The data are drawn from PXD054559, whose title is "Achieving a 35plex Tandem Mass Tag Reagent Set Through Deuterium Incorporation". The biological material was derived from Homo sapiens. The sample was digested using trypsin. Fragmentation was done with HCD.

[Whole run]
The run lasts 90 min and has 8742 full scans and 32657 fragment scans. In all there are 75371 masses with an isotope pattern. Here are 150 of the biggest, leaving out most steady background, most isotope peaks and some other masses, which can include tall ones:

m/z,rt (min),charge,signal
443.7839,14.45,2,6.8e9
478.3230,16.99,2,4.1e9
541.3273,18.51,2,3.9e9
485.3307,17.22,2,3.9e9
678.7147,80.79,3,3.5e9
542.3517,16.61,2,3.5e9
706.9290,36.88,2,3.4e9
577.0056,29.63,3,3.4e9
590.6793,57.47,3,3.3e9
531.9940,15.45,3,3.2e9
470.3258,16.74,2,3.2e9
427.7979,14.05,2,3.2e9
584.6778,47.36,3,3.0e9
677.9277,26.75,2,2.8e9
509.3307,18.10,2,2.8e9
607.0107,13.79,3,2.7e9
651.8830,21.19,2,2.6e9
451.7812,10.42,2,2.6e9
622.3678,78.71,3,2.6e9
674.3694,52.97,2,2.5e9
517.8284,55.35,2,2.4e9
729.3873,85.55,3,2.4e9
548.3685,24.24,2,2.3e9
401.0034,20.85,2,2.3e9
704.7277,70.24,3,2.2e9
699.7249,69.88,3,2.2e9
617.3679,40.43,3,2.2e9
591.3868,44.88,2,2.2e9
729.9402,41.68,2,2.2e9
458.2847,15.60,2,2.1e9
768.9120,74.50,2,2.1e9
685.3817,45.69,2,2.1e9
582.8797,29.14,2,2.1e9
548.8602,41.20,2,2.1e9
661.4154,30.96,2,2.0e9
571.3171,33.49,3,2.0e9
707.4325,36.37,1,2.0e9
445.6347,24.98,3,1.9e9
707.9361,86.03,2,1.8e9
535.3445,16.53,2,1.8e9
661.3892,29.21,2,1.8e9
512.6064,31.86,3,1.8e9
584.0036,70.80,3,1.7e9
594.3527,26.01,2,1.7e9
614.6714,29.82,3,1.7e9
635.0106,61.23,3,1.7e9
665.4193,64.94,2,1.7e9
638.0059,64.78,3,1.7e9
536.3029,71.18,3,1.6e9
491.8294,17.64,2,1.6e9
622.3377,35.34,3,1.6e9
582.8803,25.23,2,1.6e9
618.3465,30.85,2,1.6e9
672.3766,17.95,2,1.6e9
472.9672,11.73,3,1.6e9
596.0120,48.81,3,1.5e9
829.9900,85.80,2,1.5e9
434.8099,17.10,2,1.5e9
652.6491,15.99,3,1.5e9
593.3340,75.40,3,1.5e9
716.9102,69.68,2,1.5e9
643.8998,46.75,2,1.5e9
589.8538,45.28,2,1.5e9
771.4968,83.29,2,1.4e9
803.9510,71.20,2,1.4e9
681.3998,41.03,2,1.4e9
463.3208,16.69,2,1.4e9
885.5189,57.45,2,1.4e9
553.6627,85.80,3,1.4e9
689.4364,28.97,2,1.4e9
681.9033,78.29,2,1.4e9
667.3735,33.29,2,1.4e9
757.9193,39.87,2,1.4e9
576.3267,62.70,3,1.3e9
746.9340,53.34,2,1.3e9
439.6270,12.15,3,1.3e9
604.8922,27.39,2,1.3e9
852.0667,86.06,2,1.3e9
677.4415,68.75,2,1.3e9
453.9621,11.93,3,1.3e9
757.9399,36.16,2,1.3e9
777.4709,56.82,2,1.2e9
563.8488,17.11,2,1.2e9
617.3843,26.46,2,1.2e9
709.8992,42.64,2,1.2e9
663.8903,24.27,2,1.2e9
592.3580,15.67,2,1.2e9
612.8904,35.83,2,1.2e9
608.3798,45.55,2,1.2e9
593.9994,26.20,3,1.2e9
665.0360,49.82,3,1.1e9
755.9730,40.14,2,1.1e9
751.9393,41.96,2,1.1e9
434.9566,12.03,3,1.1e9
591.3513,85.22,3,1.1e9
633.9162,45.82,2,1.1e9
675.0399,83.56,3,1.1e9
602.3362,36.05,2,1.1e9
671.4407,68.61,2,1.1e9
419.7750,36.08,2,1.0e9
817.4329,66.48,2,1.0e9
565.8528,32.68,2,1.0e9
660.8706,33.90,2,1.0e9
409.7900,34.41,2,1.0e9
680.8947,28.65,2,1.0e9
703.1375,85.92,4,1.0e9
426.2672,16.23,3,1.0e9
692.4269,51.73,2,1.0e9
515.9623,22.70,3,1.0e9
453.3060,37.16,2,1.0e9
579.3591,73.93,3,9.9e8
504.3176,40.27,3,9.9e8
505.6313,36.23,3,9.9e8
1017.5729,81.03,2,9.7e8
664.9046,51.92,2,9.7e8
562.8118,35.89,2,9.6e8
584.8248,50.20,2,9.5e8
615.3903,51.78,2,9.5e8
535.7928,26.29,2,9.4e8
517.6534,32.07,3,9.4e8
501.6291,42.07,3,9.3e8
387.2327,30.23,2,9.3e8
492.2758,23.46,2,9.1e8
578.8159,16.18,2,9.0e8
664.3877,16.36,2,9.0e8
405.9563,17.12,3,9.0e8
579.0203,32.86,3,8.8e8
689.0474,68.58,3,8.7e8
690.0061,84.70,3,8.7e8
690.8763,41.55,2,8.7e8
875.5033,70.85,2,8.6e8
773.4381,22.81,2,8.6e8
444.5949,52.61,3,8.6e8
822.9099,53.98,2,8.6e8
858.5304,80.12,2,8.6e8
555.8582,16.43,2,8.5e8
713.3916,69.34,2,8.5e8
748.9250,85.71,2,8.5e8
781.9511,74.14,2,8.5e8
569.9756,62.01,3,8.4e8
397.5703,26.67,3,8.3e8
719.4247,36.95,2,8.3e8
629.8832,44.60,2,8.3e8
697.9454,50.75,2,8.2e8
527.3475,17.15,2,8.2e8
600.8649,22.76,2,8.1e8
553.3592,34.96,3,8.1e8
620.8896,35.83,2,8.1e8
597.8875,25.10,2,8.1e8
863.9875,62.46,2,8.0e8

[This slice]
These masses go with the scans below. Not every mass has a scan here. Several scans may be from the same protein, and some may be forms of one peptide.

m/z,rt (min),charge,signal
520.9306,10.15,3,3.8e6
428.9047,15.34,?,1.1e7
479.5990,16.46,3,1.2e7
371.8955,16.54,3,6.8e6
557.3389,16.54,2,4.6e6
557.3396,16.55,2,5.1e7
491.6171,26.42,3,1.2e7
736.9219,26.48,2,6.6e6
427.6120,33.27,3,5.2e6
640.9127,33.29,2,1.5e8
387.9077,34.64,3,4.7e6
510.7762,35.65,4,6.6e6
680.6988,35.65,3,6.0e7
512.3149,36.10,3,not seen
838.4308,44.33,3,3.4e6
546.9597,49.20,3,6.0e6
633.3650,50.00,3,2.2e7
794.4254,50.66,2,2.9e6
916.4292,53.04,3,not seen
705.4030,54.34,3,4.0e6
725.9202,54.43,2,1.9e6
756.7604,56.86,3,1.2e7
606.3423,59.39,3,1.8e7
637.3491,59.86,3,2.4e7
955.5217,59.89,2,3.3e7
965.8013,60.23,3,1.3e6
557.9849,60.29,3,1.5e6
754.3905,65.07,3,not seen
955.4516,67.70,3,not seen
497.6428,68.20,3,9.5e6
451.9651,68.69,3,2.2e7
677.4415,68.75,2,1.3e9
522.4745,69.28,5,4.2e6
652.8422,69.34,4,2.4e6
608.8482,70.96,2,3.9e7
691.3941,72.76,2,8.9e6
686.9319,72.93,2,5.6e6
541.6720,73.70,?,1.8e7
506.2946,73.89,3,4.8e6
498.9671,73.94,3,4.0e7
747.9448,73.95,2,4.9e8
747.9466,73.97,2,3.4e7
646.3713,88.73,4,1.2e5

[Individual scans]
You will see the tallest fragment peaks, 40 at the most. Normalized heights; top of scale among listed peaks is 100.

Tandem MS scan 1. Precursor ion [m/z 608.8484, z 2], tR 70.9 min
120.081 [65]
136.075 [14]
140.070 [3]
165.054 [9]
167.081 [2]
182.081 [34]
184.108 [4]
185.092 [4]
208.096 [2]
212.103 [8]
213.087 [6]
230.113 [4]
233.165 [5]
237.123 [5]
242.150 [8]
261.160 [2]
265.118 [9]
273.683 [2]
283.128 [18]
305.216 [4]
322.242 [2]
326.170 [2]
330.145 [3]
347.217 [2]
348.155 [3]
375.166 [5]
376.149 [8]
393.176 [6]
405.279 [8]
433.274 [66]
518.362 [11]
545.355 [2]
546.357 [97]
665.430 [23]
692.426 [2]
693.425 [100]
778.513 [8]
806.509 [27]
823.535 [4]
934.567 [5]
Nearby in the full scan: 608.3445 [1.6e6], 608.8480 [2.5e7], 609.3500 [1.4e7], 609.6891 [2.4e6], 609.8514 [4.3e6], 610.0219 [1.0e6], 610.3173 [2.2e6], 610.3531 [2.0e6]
What it could be:
#1 [TMTpro]-QLFLQTY [near certain, 99%]
Source protein: Coatomer subunit alpha (COPA, P53621)
Peak assignments:
b3 693.43
b2 546.36
b1 433.27
immonium F 120.08
y1 182.08
b4 806.51
a3 665.43
y2 283.13
immonium Y 136.08
a2 518.36
y2-18 265.12
int. QT-18 212.10
a4 778.51
int. LQ 242.15
a1 405.28
y3-18 393.18
b5 934.57
int. LF-28 233.17
int. QT 230.11
intact tag 305.22
int. LF 261.16

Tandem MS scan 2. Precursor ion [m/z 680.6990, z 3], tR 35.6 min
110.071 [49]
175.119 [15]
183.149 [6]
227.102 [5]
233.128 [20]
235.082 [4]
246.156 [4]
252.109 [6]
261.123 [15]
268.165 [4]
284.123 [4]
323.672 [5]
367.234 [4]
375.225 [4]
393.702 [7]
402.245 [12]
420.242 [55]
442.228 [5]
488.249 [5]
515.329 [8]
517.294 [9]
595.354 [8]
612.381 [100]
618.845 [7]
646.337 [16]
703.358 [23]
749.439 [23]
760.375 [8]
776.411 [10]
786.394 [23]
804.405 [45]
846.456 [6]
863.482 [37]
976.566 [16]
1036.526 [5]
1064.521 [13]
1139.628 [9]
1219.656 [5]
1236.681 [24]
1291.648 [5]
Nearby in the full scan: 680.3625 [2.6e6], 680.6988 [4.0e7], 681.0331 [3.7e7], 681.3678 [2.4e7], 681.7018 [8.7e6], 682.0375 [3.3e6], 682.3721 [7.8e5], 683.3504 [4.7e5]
What it could be:
#1 [TMTpro]-DPEGTPYINHPIGVAR [near certain, 99%]
Source protein: Guanosine-3',5'-bis(diphosphate) 3'-pyrophosphohydrolase MESH1 (HDDC3, Q8N4P3)
Peak assignments:
y6 612.38
b1 420.24
immonium H 110.07
b5 804.41
y8 863.48
y11 1236.68
b5-18 786.39
b4 703.36
y7 749.44
int. PY-28 233.13
b3 646.34
y9 976.57
int. PY 261.12
y1 175.12
b7 1064.52
y4 402.25
a5 776.41
y10 1139.63
b2 517.29
y6-17 595.35
y5 515.33
y11^2+ 618.85
y8-17 846.46
int. NH 252.11
int. PE 227.10
b9 1291.65
y11-17 1219.66
int. PYIN 488.25
a7 1036.53
int. PIG 268.17
y2 246.16
int. PEG 284.12
int. PIGV 367.23
y7^2+ 375.23

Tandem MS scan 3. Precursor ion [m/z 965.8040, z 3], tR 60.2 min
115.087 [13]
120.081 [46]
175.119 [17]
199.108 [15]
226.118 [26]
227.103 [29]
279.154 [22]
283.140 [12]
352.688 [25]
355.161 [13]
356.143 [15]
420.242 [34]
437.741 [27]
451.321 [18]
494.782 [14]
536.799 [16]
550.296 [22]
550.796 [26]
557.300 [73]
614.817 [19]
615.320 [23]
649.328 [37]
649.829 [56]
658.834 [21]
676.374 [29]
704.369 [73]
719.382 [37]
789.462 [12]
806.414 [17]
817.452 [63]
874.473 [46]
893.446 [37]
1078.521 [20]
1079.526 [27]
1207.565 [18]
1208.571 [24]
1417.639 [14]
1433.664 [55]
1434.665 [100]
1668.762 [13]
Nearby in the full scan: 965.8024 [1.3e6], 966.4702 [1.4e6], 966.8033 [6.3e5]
What it could be:
#1 [TMTpro]-DHFLGPQESFPEENASSPFTQAR [near certain, 99%]
Source protein: Protein unc-13 homolog B (UNC13B, O14795)
Peak assignments:
b2 557.30
b3 704.37
b4 817.45
b9-18^2+ isotope 649.83
y13 1433.66
immonium F 120.08
b5 874.47
y8 893.45
b9-18^2+ 649.33
y6 719.38
b1 420.24
a3 676.37
int. PE 227.10
b5^2+ 437.74
y10 isotope 1079.53
int. PQ 226.12
b7^2+ isotope 550.80
b3^2+ 352.69
y11 isotope 1208.57
b8^2+ isotope 615.32
b7^2+ 550.30
b2^2+ 279.15
y10 1078.52
b8^2+ 614.82
y11 1207.57
y1 175.12
y7 806.41
int. PE-28 199.11
int. PEE 356.14
int. PQE 355.16
a4 789.46
int. GPQ 283.14

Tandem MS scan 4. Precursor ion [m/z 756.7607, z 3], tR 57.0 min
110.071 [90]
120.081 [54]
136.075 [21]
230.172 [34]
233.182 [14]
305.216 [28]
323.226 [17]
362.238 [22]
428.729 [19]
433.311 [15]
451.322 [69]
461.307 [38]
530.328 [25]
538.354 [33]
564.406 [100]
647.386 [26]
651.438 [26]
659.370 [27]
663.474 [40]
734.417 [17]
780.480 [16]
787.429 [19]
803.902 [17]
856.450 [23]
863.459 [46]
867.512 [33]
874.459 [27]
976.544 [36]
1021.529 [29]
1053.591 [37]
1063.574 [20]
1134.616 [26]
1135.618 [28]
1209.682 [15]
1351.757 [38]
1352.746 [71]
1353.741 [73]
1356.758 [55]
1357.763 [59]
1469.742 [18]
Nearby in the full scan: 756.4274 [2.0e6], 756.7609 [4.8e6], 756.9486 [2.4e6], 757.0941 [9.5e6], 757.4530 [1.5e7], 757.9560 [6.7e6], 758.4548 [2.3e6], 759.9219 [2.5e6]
What it could be:
#1 [TMTpro]-PGAEQSFLYGNHVLK[TMTpro] [near certain, 99%]
Source protein: 60S ribosome subunit biogenesis protein NIP7 homolog (NIP7, Q9Y221)
Peak assignments:
y2 564.41
immonium H 110.07
y1 451.32
immonium F 120.08
y3 663.47
b7 1021.53
intact tag 305.22
b8 isotope 1135.62
b4 659.37
b6 874.46
b8 1134.62
b3 530.33
b6-18 856.45
immonium Y 136.08
b5 787.43
y1-18 433.31

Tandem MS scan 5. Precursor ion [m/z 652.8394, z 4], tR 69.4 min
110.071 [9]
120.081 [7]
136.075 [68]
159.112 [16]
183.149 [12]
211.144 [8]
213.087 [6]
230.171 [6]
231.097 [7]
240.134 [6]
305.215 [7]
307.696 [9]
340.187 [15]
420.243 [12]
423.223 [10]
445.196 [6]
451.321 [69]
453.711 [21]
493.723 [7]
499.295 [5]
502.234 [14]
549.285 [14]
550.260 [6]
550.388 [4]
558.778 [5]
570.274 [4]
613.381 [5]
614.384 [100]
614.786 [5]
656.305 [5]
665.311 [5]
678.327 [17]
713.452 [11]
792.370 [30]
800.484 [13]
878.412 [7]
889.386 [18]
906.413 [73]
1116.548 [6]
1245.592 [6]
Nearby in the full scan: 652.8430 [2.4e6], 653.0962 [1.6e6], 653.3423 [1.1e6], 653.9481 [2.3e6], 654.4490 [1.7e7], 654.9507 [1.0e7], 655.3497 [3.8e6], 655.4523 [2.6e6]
What it could be:
#1 [TMTpro]-DEENNPLETEYGLSVYK[TMTpro] [near certain, 99%]
Source protein: DNA replication licensing factor MCM3 (MCM3, P25205)
Peak assignments:
y2 614.38
b5 906.41
y1 451.32
immonium Y 136.08
b4 792.37
b5-17 889.39
b3 678.33
int. PLE 340.19
b2 549.29
y4 800.48
b1 420.24
int. PL-28 183.15
y3 713.45
y2^2+ 307.70
int. PL 211.14
a5 878.41
int. ET 231.10
intact tag 305.22
b7 1116.55
b8 1245.59
int. ET-18 213.09
int. PLETE 570.27

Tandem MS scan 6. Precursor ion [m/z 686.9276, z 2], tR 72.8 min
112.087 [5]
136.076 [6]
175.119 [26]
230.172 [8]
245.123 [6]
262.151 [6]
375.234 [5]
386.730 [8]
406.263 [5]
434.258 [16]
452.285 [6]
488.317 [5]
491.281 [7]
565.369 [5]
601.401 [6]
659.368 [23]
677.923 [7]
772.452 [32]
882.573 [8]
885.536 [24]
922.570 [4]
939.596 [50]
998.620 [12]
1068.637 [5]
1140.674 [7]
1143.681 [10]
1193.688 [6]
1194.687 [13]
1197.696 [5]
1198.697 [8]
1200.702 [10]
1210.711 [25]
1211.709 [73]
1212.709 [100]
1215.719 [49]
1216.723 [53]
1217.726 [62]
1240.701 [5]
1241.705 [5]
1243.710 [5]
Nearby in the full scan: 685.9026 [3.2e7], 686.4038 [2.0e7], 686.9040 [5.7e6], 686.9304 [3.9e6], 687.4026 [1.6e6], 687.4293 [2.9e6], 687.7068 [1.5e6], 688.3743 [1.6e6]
What it could be:
#1 [TMTpro]-EGPALLLLSR [near certain, 99%]
Source protein: Armadillo repeat-containing protein 5 (ARMC5, Q96C12)
Peak assignments:
y9 939.60
b5 772.45
y1 175.12
b6 885.54
b4 659.37
b1 434.26
b7 998.62
y8 882.57
b2 491.28
precursor-18^2+ 677.92
y2-17 245.12
y5 601.40
y2 262.15
a1 406.26
y3 375.23
immonium R-17 112.09
y4 488.32
y9-17 922.57

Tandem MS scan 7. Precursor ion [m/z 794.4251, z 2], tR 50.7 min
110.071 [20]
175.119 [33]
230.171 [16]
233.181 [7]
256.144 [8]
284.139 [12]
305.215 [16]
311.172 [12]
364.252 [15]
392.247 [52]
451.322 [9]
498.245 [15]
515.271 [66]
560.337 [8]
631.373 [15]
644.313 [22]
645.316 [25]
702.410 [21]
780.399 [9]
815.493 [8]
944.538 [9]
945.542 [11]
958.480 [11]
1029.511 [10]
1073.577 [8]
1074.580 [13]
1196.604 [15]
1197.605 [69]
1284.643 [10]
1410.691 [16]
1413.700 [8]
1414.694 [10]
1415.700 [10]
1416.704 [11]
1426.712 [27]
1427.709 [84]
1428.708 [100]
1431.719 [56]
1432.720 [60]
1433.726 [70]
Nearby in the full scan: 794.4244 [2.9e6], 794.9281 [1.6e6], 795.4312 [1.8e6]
What it could be:
#1 [TMTpro]-SPAAAIEEPWGR [near certain, 99%]
Source protein: Armadillo repeat-containing protein 5 (ARMC5, Q96C12)
Peak assignments:
y4 515.27
b1 392.25
y1 175.12
y5 644.31
b5 702.41
intact tag 305.22
y4-17 498.25
a1 364.25
y11 1196.60
b4 631.37
int. PAAA 311.17
b7 944.54
b8 1073.58
b3 560.34
b6 815.49

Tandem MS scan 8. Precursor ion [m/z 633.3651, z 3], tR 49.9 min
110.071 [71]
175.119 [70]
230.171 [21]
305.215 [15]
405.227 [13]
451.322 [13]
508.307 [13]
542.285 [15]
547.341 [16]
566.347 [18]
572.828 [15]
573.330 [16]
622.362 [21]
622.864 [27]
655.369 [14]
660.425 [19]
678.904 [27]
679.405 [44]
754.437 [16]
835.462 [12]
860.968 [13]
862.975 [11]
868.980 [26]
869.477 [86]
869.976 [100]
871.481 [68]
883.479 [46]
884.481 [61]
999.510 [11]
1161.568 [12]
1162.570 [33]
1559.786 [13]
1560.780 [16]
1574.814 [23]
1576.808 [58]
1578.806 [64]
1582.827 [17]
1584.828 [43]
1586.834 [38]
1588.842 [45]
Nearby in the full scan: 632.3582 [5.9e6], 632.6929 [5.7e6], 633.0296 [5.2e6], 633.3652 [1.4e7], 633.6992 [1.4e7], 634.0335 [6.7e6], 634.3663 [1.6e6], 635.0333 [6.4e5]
What it could be:
#1 [TMTpro]-K[TMTpro]YDEVLHMVR [near certain, 99%]
Source protein: Coatomer subunit alpha (COPA, P53621)
Peak assignments:
immonium H 110.07
y1 175.12
y7 883.48
b6^2+ isotope 679.41
b5^2+ isotope 622.86
b6^2+ 678.90
b5^2+ 622.36
b4^2+ isotope 573.33
y6 754.44
y4 542.29
b4^2+ 572.83
intact tag 305.22
y5 655.37
b3^2+ 508.31
y3 405.23
y9 1161.57

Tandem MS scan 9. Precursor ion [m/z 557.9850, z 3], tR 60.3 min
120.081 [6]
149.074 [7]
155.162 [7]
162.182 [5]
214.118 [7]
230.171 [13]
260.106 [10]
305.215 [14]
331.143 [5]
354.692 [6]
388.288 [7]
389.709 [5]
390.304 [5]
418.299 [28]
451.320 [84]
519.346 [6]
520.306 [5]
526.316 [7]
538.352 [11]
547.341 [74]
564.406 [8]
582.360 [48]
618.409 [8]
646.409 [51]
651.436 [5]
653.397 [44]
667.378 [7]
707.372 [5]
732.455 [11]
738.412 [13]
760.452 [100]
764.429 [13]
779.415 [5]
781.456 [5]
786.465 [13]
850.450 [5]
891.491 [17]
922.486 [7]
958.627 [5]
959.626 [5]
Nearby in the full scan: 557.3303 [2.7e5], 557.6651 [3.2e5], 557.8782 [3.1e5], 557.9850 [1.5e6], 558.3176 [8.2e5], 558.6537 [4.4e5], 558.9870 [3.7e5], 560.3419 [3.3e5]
What it could be:
#1 [TMTpro]-LEVNMQAMK[TMTpro] [near certain, 99%]
Source protein: Myosin-10 (MYH10, P35580)
Peak assignments:
b4 760.45
y1 451.32
b2 547.34
b3 646.41
y2 582.36
y3 653.40
b1 418.30
b5 891.49
intact tag 305.22
y4-17 764.43
a4 732.46
int. MQ 260.11
a3 618.41
int. VN 214.12
a2 519.35
y4 781.46
a1 390.30
int. MQA 331.14

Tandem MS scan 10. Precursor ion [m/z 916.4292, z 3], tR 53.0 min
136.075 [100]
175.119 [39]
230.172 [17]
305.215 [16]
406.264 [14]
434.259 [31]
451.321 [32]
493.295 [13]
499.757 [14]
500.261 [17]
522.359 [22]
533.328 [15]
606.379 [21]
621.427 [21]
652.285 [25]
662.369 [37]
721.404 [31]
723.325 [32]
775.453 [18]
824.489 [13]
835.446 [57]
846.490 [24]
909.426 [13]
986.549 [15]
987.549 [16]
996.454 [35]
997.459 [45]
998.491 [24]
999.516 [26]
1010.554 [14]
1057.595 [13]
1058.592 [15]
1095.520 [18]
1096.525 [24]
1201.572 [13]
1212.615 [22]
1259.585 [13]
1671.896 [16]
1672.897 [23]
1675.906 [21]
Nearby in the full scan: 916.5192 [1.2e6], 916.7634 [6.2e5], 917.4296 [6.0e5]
What it could be:
#1 [TMTpro]-TSLDNYSDTTSYVSSVASTSSDR [near certain, 99%]
Source protein: Guanine nucleotide exchange protein SMCR8 (SMCR8, Q8TEV9)
Peak assignments:
immonium Y 136.08
b5 835.45
y1 175.12
y10 996.45
y7 723.33
b4 721.40
y6 652.29
y11 isotope 1096.53
b3 606.38
y11 1095.52
intact tag 305.22
b1 406.26
y9 909.43
b2 493.30

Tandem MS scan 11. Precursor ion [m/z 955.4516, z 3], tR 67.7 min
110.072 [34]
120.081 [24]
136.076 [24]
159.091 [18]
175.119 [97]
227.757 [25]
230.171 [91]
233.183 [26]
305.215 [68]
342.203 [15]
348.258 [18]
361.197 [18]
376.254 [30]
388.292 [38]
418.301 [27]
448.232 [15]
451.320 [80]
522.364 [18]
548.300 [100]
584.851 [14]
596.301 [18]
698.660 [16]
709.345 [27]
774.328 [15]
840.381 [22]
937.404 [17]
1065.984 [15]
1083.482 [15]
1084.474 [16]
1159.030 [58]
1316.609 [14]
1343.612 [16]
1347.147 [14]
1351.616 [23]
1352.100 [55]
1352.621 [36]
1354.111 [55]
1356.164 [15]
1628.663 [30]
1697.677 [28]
What it could be:
#1 [TMTpro]-AGDWK[TMTpro]CPNPTCENMNFSWR [very likely, 90%]
Source protein: RNA-binding protein FUS (FUS, P35637)
Peak assignments:
b3 548.30
y1 175.12
intact tag 305.22
y16^2+ 1159.03
b1 376.25
y5 709.35
immonium F 120.08
y6 840.38
immonium W 159.09
y2 361.20
a1 348.26
y7-17 937.40
y15^2+ 1065.98
y8 1083.48
y3 448.23

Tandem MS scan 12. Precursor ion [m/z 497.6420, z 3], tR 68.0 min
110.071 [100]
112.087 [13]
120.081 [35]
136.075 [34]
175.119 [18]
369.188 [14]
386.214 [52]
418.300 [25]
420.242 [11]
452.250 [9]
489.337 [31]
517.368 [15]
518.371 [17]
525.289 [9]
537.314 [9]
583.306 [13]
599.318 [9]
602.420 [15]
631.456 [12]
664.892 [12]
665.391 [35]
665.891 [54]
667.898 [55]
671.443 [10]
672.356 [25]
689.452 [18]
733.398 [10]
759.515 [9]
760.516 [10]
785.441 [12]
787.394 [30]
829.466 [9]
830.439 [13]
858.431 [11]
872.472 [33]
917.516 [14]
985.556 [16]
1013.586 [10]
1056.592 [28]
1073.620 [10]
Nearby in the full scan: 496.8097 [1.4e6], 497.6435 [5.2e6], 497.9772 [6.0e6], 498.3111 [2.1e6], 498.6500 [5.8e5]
What it could be:
#1 [TMTpro]-LALSLFRPGGR [near certain, 99%]
Source protein: Splicing factor, arginine/serine-rich 19 (SCAF1, Q9H7N4)
Peak assignments:
y4 386.21
immonium F 120.08
y8-17 872.47
b2 489.34
y10-17 1056.59
b1 418.30
y6-17 672.36
b4 689.45
y1 175.12
y9-17 985.56
b3 602.42
y4-17 369.19
immonium R-17 112.09
y7-17 785.44
y10 1073.62
b4-18 671.44
y10^2+ 537.31
y5-17 525.29

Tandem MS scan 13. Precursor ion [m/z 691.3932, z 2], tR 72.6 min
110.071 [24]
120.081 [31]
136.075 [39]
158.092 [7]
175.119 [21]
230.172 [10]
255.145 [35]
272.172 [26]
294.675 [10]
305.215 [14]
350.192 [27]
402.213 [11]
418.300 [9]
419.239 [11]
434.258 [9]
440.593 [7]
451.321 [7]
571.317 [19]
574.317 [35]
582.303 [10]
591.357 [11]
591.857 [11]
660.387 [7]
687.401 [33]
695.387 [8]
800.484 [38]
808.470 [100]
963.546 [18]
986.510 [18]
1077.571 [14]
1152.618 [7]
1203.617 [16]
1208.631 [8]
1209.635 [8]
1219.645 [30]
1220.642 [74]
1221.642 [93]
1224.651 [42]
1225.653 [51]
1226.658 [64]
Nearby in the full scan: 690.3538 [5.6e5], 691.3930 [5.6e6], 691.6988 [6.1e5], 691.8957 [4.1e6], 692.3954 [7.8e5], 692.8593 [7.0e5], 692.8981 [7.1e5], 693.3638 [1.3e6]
What it could be:
#1 [TMTpro]-PGDLLYFPR [near certain, 99%]
Source protein: Ribosomal oxygenase 2 (RIOX2, Q8IUF8) (or a close relative)
Peak assignments:
y6 808.47
immonium Y 136.08
b5 800.48
y2-17 255.15
b3 574.32
b4 687.40
immonium F 120.08
y2 272.17
y1 175.12
b6 963.55
intact tag 305.22
y3 419.24
y3-17 402.21
y4 582.30
y5 695.39
y1-17 158.09

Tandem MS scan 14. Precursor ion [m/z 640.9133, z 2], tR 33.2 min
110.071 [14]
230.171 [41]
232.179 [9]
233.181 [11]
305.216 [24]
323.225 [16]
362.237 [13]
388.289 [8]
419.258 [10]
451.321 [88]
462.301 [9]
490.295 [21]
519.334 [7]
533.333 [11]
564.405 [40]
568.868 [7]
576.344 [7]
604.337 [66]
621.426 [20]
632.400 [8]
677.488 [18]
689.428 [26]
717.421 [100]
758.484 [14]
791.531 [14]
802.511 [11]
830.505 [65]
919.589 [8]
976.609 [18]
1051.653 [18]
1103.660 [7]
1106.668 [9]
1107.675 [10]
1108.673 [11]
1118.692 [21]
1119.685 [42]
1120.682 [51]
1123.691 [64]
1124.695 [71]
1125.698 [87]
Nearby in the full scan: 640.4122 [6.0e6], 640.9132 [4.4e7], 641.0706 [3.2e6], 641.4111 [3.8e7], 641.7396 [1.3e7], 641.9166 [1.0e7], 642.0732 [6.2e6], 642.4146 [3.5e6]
What it could be:
#1 [TMTpro]-GGANLIK[TMTpro] [near certain, 99%]
Source protein: Ubiquitin carboxyl-terminal hydrolase 9X (USP9X, Q93008) (or a close relative)
Peak assignments:
b5 717.42
y1 451.32
b4 604.34
b6 830.51
y2 564.41
a5 689.43
intact tag 305.22
b3 490.30
y3 677.49
y4 791.53
b1 362.24
a6 802.51
b2 419.26
a3 462.30
y6 919.59
precursor-17^2+ 632.40
a4 576.34

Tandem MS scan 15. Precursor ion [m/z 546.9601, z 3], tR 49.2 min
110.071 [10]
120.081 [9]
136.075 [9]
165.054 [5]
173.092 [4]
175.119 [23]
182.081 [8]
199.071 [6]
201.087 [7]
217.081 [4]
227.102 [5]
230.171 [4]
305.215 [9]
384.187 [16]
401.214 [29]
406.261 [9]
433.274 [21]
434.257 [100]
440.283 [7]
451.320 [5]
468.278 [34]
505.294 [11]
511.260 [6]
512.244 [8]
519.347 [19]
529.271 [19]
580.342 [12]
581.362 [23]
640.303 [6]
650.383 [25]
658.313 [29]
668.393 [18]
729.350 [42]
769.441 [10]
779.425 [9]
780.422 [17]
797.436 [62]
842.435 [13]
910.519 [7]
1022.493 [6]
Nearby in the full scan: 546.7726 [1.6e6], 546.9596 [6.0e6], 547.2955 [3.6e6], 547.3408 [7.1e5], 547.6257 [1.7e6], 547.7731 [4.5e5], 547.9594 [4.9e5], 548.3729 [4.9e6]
What it could be:
#1 [TMTpro]-YLSELAEQPER [near certain, 99%]
Source protein: Histone acetyltransferase KAT8 (KAT8, Q9H7Z6)
Peak assignments:
b4 797.44
y6 729.35
b1 468.28
y5 658.31
y3 401.21
b3-18 650.38
y1 175.12
b2 581.36
y4 529.27
b3 668.39
y3-17 384.19
y7 842.44
a4 769.44
b4-18 779.43
intact tag 305.22
immonium Y 136.08
y4-17 512.24
a1 440.28
b5 910.52
int. AE 201.09
int. SE-18 199.07
y4-18 511.26
y5-18 640.30
int. PE 227.10
int. SE 217.08
int. AE-28 173.09

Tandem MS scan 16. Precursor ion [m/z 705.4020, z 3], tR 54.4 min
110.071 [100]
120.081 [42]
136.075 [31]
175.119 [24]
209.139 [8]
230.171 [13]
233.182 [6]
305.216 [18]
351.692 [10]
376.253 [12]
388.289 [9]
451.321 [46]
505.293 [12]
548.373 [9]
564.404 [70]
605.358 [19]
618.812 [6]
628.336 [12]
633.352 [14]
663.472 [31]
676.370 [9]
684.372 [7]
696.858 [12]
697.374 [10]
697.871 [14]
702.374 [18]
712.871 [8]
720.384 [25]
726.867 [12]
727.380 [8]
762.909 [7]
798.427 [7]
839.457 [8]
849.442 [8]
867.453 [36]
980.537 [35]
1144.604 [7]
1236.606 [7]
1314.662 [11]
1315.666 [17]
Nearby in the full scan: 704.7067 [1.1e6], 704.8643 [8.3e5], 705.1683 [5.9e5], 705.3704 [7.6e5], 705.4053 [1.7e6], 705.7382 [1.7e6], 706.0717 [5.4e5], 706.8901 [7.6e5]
Compared with scan 4, the neutral mass is about 154.08 Da lighter. Shared peaks include that scan's y1, y2 and y3. Moved by the same mass: scan 4's b3 to 376.25 (b1 here), b4 to 505.29 (b2 here), b5 to 633.35 (b3 here), b6 to 720.38 (b4 here), b7 to 867.45 (b5 here).
What it could be:
#1 [TMTpro]-AEQSFLYGNHVLK[TMTpro] [near certain, 99%]
Source protein: 60S ribosome subunit biogenesis protein NIP7 homolog (NIP7, Q9Y221)
Peak assignments:
immonium H 110.07
y2 564.40
y1 451.32
immonium F 120.08
b5 867.45
b6 980.54
immonium Y 136.08
y3 663.47
b4 720.38
a3 605.36
intact tag 305.22
b4-18 702.37
b9 isotope 1315.67
b3 633.35
b2 505.29
b1 376.25
b9 1314.66
a5 839.46
b5-18 849.44

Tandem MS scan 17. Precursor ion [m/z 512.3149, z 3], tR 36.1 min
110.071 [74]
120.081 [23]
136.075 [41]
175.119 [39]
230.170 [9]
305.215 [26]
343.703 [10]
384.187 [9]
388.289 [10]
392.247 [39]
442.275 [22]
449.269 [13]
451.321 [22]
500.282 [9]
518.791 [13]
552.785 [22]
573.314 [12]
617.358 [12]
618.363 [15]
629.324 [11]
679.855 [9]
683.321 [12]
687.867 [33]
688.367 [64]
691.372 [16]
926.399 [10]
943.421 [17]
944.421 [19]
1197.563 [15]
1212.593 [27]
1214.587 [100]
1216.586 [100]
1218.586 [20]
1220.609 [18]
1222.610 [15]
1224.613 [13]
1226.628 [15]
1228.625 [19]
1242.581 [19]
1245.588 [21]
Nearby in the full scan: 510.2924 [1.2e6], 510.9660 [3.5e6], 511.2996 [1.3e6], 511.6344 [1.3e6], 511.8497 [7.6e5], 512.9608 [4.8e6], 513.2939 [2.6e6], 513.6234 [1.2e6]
What it could be:
#1 [TMTpro]-HMLVVEAK[TMTpro] [very likely, 90%]
Source protein: Centrosomal protein of 120 kDa (CEP120, Q8N960)
Peak assignments:
immonium H 110.07
intact tag 305.22
y1 451.32
b1 442.28
b2 573.31
b3^2+ 343.70

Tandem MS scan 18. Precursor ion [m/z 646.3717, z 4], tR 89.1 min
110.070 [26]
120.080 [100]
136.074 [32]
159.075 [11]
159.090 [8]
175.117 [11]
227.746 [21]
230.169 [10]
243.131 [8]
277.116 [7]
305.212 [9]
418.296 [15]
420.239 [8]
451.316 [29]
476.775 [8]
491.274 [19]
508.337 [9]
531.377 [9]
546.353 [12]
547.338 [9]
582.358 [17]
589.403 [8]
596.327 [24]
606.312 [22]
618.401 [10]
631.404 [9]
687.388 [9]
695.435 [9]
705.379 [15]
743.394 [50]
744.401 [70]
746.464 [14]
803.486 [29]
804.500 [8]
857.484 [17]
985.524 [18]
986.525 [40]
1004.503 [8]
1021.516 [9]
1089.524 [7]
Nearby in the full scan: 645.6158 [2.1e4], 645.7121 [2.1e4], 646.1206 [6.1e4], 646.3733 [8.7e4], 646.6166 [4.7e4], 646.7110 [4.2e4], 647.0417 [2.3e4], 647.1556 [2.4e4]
What it could be: not identified

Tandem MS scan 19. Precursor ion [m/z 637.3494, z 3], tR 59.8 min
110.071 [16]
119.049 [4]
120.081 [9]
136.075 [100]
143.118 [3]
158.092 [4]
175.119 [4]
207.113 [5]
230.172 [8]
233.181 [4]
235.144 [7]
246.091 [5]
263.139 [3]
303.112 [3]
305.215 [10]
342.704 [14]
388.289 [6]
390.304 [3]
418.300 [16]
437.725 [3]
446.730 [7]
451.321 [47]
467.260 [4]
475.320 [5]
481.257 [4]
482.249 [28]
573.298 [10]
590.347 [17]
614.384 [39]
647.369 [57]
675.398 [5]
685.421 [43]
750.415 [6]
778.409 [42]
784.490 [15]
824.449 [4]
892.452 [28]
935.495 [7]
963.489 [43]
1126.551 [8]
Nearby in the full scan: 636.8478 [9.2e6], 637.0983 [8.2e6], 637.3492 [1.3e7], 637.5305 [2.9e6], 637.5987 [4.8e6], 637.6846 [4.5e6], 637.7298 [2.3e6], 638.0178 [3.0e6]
What it could be:
#1 [TMTpro]-IGDGMNAYVAYK[TMTpro] [near certain, 99%]
Source protein: Sorting nexin-1 (SNX1, Q13596)
Peak assignments:
immonium Y 136.08
b4 647.37
y1 451.32
y3 685.42
b7 963.49
b5 778.41
y2 614.38
b6 892.45
b3 590.35
b1 418.30
y4 784.49
intact tag 305.22
b8 1126.55
a7 935.50
int. YV-28 235.14
a5 750.42
b2 475.32
int. MN 246.09
int. YV 263.14
int. GMN 303.11
a1 390.30

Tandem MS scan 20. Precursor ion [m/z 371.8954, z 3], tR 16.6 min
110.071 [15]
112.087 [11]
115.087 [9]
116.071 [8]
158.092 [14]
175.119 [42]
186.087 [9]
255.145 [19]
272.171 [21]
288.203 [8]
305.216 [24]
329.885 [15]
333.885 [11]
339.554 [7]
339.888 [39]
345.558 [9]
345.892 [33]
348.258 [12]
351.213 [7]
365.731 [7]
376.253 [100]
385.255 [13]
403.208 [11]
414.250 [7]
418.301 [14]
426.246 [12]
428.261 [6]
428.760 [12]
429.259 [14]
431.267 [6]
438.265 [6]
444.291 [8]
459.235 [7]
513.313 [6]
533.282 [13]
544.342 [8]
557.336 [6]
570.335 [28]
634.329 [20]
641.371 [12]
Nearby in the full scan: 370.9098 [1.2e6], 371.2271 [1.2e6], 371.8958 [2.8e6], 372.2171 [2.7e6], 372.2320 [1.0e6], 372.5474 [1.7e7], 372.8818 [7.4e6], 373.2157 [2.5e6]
What it could be:
#1 [TMTpro]-APAGQLPR [near certain, 99%]
Source protein: DNA replication licensing factor MCM3 (MCM3, P25205)
Peak assignments:
b1 376.25
y1 175.12
y5 570.34
intact tag 305.22
y2 272.17
y2-17 255.15
y1-17 158.09
y3 385.26
y6 641.37
a1 348.26
immonium R-17 112.09
int. GQ 186.09
b3 544.34
precursor^2+ 557.34
y4 513.31

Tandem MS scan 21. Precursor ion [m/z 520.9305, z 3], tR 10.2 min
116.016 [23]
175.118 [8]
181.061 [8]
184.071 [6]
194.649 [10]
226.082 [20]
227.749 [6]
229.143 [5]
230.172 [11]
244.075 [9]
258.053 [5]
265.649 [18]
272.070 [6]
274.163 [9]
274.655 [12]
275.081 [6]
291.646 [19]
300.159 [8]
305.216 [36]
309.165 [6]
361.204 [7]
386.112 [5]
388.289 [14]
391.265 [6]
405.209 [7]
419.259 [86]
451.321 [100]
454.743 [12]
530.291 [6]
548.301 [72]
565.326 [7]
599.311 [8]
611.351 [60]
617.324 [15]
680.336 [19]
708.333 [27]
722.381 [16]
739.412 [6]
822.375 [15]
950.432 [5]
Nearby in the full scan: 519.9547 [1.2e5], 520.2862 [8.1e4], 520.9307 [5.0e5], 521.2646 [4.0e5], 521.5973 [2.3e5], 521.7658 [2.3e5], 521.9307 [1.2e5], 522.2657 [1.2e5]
What it could be:
#1 [TMTpro]-NEC[Carbamidomethyl]NQC[Carbamidomethyl]K[TMTpro] [near certain, 99%]
Source protein: RNA-binding protein FUS (FUS, P35637)
Peak assignments:
y1 451.32
b1 419.26
b2 548.30
y2 611.35
intact tag 305.22
b3 708.33
a3 680.34
y3-17 722.38
b4 822.38
a1 391.27
b2-18 530.29
y3 739.41
int. C[Carbamidomethyl]N 275.08
b5 950.43

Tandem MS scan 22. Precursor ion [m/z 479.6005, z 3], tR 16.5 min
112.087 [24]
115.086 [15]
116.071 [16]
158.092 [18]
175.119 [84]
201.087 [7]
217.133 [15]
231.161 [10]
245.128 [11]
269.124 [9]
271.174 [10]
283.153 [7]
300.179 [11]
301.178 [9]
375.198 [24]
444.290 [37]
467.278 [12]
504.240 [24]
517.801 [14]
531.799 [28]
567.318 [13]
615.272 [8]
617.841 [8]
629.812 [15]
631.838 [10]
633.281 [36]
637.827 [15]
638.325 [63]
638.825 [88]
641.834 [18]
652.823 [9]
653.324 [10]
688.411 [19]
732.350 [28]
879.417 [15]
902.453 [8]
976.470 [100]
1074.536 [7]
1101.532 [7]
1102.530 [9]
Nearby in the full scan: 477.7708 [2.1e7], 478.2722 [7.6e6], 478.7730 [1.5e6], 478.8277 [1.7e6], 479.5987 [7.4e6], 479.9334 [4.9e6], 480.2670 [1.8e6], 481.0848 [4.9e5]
What it could be:
#1 [TMTpro]-RPFVEEAER [near certain, 99%]
Source protein: Transcription factor SOX-17 (SOX17, Q9H6I2) (or a close relative)
Peak assignments:
y8 976.47
y1 175.12
y5 633.28
b6^2+ 531.80
y6 732.35
immonium R-17 112.09
y4 504.24
y3 375.20
b3-17 688.41
y1-17 158.09
y7 879.42
int. PF-28 217.13
b7^2+ 567.32
b5^2+ 467.28
int. PF 245.13
b1^2+ 231.16
b8^2+ 631.84
b2-17^2+ 271.17
y5-18 615.27
int. EA 201.09

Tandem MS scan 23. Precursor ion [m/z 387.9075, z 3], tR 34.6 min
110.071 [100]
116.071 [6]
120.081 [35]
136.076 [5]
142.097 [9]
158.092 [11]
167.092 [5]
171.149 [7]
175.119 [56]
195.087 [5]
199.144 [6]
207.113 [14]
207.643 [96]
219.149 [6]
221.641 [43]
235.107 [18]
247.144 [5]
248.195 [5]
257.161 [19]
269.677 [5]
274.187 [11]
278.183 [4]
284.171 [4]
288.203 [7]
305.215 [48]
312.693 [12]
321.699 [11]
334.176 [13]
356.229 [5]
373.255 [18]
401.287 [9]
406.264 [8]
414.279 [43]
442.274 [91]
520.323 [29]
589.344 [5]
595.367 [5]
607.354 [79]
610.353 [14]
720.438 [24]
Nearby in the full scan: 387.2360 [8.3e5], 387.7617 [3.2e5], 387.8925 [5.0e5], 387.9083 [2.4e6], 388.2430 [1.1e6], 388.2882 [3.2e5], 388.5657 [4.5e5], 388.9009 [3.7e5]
What it could be:
#1 [TMTpro]-HLSFVVR [near certain, 99%]
Source protein: Ubiquitin carboxyl-terminal hydrolase 9X (USP9X, Q93008)
Peak assignments:
immonium H 110.07
b1 442.27
y5 607.35
y1 175.12
intact tag 305.22
b1^2+ 221.64
a1 414.28
immonium F 120.08
y4 520.32
y6 720.44
y2-17 257.16
y3 373.26
int. SF 235.11
int. SF-28 207.11
int. SFV 334.18
b3-18^2+ 312.69
b3^2+ 321.70
y2 274.19
y1-17 158.09
int. VV-28 171.15
int. FV-28 219.15
int. VV 199.14
y5-18 589.34
int. FV 247.14
y3-17 356.23
b2^2+ 278.18

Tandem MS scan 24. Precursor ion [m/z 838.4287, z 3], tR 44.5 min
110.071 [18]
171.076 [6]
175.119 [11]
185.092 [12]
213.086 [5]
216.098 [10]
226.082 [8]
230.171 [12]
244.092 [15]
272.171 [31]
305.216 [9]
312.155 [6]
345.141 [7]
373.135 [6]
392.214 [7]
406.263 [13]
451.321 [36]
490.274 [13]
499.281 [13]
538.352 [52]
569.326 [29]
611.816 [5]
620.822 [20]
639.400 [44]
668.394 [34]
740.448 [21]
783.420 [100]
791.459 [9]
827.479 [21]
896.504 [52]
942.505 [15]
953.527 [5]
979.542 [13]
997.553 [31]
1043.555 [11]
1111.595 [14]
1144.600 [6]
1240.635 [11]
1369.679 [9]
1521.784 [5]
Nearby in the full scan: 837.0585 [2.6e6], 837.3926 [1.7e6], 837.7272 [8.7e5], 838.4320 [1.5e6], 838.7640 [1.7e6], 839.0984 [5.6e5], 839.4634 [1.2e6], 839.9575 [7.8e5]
What it could be:
#1 [TMTpro]-TYVDLTNEETTDSTTSK[TMTpro] [near certain, 99%]
Source protein: Tyrosyl-DNA phosphodiesterase 2 (TDP2, O95551)
Peak assignments:
b4 783.42
y2 538.35
b5 896.50
y3 639.40
y1 451.32
b3 668.39
b6 997.55
b2 569.33
y4 740.45
y5 827.48
y6 942.51
int. NE 244.09
b7 1111.60
b1 406.26
b6-18 979.54
b8 1240.64
y7 1043.56
int. TN 216.10
b9 1369.68
intact tag 305.22
int. NE-18 226.08
int. TNE 345.14
int. NEE 373.14
y8 1144.60

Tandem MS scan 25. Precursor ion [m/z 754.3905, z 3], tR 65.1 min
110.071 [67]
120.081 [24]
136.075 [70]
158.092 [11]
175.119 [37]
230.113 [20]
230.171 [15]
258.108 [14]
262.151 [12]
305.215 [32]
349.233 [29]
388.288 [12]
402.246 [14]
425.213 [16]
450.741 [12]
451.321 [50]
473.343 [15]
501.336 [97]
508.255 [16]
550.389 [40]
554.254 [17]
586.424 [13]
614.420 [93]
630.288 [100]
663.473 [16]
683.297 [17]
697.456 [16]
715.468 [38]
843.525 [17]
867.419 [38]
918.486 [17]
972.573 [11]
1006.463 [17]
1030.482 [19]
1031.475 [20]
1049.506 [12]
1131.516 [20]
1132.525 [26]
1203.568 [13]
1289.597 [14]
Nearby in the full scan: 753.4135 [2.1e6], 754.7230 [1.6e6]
What it could be:
#1 [TMTpro]-PVLTQESATYIAEEYSR [near certain, 99%]
Source protein: DNA replication licensing factor MCM3 (MCM3, P25205)
Peak assignments:
b2 501.34
b3 614.42
immonium Y 136.08
y7 867.42
b4 715.47
y1 175.12
intact tag 305.22
int. TQ 230.11
y8 1030.48
b5 843.53
y4 554.25
y5 683.30
b4-18 697.46
y3 425.21
a2 473.34
int. QE 258.11
y11 1289.60
a3 586.42
y2 262.15
b6 972.57
y1-17 158.09

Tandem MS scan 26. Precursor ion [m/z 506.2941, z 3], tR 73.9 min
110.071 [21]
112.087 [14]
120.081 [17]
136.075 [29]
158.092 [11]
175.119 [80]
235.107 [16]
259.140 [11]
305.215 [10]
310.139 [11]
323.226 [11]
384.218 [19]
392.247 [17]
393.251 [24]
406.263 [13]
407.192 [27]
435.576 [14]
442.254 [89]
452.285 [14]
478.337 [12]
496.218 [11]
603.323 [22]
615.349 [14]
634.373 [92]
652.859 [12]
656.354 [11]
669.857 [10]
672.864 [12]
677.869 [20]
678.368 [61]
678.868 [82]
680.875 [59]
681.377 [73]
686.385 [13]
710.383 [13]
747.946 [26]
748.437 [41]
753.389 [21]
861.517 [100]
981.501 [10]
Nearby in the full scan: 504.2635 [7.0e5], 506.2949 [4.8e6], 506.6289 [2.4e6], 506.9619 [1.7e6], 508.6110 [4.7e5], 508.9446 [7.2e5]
What it could be:
#1 [TMTpro]-TLDLPIYVTR, carrying a sodium ion in place of a proton (+21.982 Da) at an undetermined site [toss-up, 40%]
#2 none of these [toss-up, 60%]
Source protein: Coatomer subunit alpha (COPA, P53621), if the peptide is right
Peak assignments:
y7 861.52
y1 175.12
y6 748.44
immonium Y 136.08
immonium R-17 112.09
b1 406.26
y1-17 158.09
b3 656.35
y2-17 259.14
y8-17 981.50
intact tag 305.22

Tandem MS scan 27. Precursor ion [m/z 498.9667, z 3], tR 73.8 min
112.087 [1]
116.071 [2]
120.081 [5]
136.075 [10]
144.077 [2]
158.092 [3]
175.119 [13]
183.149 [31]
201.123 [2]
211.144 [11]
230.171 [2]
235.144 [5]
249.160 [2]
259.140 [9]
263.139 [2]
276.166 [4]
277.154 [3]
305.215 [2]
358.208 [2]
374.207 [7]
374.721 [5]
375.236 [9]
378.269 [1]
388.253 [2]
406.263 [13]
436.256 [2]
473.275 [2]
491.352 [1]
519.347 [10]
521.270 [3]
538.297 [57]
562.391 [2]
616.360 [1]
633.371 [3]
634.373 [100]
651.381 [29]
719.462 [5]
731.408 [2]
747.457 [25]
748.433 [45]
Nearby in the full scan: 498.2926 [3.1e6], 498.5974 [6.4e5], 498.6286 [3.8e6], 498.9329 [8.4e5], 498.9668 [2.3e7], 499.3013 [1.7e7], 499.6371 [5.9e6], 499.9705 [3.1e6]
What it could be:
#1 [TMTpro]-TLDLPIYVTR [near certain, 99%]
Source protein: Coatomer subunit alpha (COPA, P53621)
Peak assignments:
b3 634.37
y4 538.30
y6 748.43
int. LP-28 183.15
y5 651.38
b4 747.46
b1 406.26
y1 175.12
int. LP 211.14
immonium Y 136.08
b2 519.35
y2-17 259.14
y3 375.24
int. PIY 374.21
y6^2+ 374.72
a4 719.46
int. YV-28 235.14
y2 276.17
y1-17 158.09
y5-18 633.37
y4-17 521.27
int. IY 277.15
int. YV 263.14
int. VT 201.12
y6-17 731.41
intact tag 305.22
y3-17 358.21
int. IY-28 249.16
int. PIYV 473.28
a2 491.35
a1 378.27
b3-18 616.36
immonium R-17 112.09

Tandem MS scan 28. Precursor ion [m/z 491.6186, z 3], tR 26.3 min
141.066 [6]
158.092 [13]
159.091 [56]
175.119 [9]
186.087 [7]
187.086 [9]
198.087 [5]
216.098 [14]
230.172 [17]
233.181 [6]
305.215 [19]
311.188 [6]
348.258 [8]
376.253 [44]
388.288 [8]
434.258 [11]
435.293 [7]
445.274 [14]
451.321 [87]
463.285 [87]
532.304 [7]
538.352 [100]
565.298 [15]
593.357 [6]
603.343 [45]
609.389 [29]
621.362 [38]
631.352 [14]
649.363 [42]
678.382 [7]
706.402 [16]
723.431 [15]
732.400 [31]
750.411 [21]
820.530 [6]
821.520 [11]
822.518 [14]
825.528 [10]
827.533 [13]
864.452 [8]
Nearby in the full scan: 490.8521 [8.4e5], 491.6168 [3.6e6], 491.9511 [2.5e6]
What it could be:
#1 [TMTpro]-ASWTNASK[TMTpro] [near certain, 99%]
Source protein: Ubiquitin carboxyl-terminal hydrolase 9X (USP9X, Q93008) (or a close relative)
Peak assignments:
y2 538.35
b2 463.29
y1 451.32
immonium W 159.09
b1 376.25
b3 649.36
a3 621.36
b4-18 732.40
y3 609.39
b4 750.41
intact tag 305.22
y4-17 706.40
y4 723.43
int. TN 216.10
b2-18 445.27
b3-18 631.35
int. NA-28 158.09
a1 348.26
b5 864.45
a2 435.29
int. NA 186.09
int. TN-18 198.09

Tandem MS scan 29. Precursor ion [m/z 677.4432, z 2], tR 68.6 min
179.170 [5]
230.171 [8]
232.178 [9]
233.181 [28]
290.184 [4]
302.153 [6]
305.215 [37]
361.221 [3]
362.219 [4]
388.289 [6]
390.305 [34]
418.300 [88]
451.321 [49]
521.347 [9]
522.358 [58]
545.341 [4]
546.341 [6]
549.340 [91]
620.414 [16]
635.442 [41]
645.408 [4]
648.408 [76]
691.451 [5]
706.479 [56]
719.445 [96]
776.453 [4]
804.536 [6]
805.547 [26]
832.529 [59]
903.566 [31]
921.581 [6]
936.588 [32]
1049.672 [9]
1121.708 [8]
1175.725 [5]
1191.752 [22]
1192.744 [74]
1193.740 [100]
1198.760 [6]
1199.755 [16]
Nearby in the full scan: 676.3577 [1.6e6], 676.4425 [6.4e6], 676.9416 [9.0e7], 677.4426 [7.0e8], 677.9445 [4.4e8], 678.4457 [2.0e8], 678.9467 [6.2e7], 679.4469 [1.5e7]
What it could be:
#1 [TMTpro]-LMVALAK[TMTpro] [near certain, 99%]
Source protein: Annexin A2 (ANXA2, P07355) (or a close relative)
Peak assignments:
b4 719.45
b2 549.34
b1 418.30
b3 648.41
b5 832.53
y2 522.36
y4 706.48
y1 451.32
y3 635.44
intact tag 305.22
a1 390.31
y6 936.59
b6 903.57
y5 805.55
a3 620.41
a2 521.35
a5 804.54
int. MVA 302.15
a4 691.45

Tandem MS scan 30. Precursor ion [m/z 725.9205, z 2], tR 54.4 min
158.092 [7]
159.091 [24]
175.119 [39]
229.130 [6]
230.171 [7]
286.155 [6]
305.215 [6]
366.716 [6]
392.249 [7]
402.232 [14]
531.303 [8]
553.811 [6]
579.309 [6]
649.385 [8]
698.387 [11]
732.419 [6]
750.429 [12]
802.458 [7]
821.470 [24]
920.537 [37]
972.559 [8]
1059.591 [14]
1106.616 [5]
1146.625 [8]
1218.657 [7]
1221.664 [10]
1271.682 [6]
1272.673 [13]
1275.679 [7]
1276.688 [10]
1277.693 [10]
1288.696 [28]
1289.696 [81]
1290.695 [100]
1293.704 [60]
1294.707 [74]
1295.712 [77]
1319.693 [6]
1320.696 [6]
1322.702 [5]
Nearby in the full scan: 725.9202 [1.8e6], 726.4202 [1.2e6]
What it could be:
#1 [TMTpro]-SSGLTAVWVAR [near certain, 99%]
Source protein: Coatomer subunit alpha (COPA, P53621)
Peak assignments:
y1 175.12
b7 920.54
b6 821.47
immonium W 159.09
y10 1059.59
b5 750.43
b4 649.39
y9 972.56
y4 531.30
b1 392.25
y7 802.46
y1-17 158.09
b5-18 732.42
y2-17 229.13
intact tag 305.22
b8 1106.62

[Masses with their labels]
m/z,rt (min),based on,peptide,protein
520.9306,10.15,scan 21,[TMTpro]-NEC[Carbamidomethyl]NQC[Carbamidomethyl]K[TMTpro],FUS
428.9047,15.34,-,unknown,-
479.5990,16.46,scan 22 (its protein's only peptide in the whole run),[TMTpro]-RPFVEEAER,SOX17 (or a close relative) (rests on one peptide)
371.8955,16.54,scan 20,[TMTpro]-APAGQLPR,MCM3
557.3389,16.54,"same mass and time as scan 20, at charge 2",[TMTpro]-APAGQLPR,MCM3
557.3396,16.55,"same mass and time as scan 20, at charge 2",[TMTpro]-APAGQLPR,MCM3
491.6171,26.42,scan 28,[TMTpro]-ASWTNASK[TMTpro],USP9X (or a close relative)
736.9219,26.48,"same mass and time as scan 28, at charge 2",[TMTpro]-ASWTNASK[TMTpro],USP9X (or a close relative)
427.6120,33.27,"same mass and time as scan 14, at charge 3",[TMTpro]-GGANLIK[TMTpro],USP9X (or a close relative)
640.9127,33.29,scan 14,[TMTpro]-GGANLIK[TMTpro],USP9X (or a close relative)
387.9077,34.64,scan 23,[TMTpro]-HLSFVVR,USP9X
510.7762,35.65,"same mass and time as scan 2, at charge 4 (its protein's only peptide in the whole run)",[TMTpro]-DPEGTPYINHPIGVAR,HDDC3 (rests on one peptide)
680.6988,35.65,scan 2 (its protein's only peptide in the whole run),[TMTpro]-DPEGTPYINHPIGVAR,HDDC3 (rests on one peptide)
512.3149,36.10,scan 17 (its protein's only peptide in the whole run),[TMTpro]-HMLVVEAK[TMTpro],CEP120 (rests on one peptide)
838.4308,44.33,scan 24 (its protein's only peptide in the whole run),[TMTpro]-TYVDLTNEETTDSTTSK[TMTpro],TDP2 (rests on one peptide)
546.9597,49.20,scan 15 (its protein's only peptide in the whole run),[TMTpro]-YLSELAEQPER,KAT8 (rests on one peptide)
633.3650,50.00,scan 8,[TMTpro]-K[TMTpro]YDEVLHMVR,COPA
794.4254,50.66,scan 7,[TMTpro]-SPAAAIEEPWGR,ARMC5
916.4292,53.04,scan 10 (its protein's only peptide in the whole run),[TMTpro]-TSLDNYSDTTSYVSSVASTSSDR,SMCR8 (rests on one peptide)
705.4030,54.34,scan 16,[TMTpro]-AEQSFLYGNHVLK[TMTpro],NIP7
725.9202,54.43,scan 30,[TMTpro]-SSGLTAVWVAR,COPA
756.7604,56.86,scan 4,[TMTpro]-PGAEQSFLYGNHVLK[TMTpro],NIP7
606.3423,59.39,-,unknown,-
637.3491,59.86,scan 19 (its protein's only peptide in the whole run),[TMTpro]-IGDGMNAYVAYK[TMTpro],SNX1 (rests on one peptide)
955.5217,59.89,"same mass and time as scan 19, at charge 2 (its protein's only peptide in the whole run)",[TMTpro]-IGDGMNAYVAYK[TMTpro],SNX1 (rests on one peptide)
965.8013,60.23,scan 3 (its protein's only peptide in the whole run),[TMTpro]-DHFLGPQESFPEENASSPFTQAR,UNC13B (rests on one peptide)
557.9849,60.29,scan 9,[TMTpro]-LEVNMQAMK[TMTpro],MYH10
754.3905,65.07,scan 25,[TMTpro]-PVLTQESATYIAEEYSR,MCM3
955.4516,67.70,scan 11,[TMTpro]-AGDWK[TMTpro]CPNPTCENMNFSWR,FUS
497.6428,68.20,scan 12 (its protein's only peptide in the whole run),[TMTpro]-LALSLFRPGGR,SCAF1 (rests on one peptide)
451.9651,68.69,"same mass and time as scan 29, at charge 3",[TMTpro]-LMVALAK[TMTpro],ANXA2 (or a close relative)
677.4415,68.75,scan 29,[TMTpro]-LMVALAK[TMTpro],ANXA2 (or a close relative)
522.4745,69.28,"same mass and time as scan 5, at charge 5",[TMTpro]-DEENNPLETEYGLSVYK[TMTpro],MCM3
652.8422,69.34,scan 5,[TMTpro]-DEENNPLETEYGLSVYK[TMTpro],MCM3
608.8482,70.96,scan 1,[TMTpro]-QLFLQTY,COPA
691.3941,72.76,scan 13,[TMTpro]-PGDLLYFPR,RIOX2 (or a close relative)
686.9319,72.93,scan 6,[TMTpro]-EGPALLLLSR,ARMC5
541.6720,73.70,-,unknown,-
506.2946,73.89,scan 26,[TMTpro]-TLDLPIYVTR + a sodium ion in place of a proton (+21.982 Da) (site open) (only a guess),"COPA, if the peptide is right"
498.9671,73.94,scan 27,[TMTpro]-TLDLPIYVTR,COPA
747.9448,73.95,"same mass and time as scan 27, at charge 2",[TMTpro]-TLDLPIYVTR,COPA
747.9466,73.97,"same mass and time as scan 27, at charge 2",[TMTpro]-TLDLPIYVTR,COPA
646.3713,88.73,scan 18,unknown,-

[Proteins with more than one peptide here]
- Scans 1, 8, 27 and 30: 4 peptides of Coatomer subunit alpha (COPA, P53621). These scans cover residues 413-423, 563-572, 607-616 and 957-963 of its 1224 residues. Scan 26 may belong here too.
- Scans 4 and 16: 2 peptides of 60S ribosome subunit biogenesis protein NIP7 homolog (NIP7, Q9Y221). These scans cover residues 101-115 of its 180 residues.
- Scans 5, 20 and 25: 3 peptides of DNA replication licensing factor MCM3 (MCM3, P25205). These scans cover residues 178-194, 208-215 and 580-596 of its 808 residues.
- Scans 6 and 7: 2 peptides of Armadillo repeat-containing protein 5 (ARMC5, Q96C12). These scans cover residues 510-531 of its 935 residues.
- Scans 11 and 21: 2 peptides of RNA-binding protein FUS (FUS, P35637). These scans cover residues 423-448 of its 526 residues.
- Scans 14, 23 and 28: 3 peptides of Ubiquitin carboxyl-terminal hydrolase 9X (USP9X, Q93008). These scans cover residues 474-481, 885-891 and 1454-1460 of its 2554 residues. 2 of the peptides could also come from a close relative.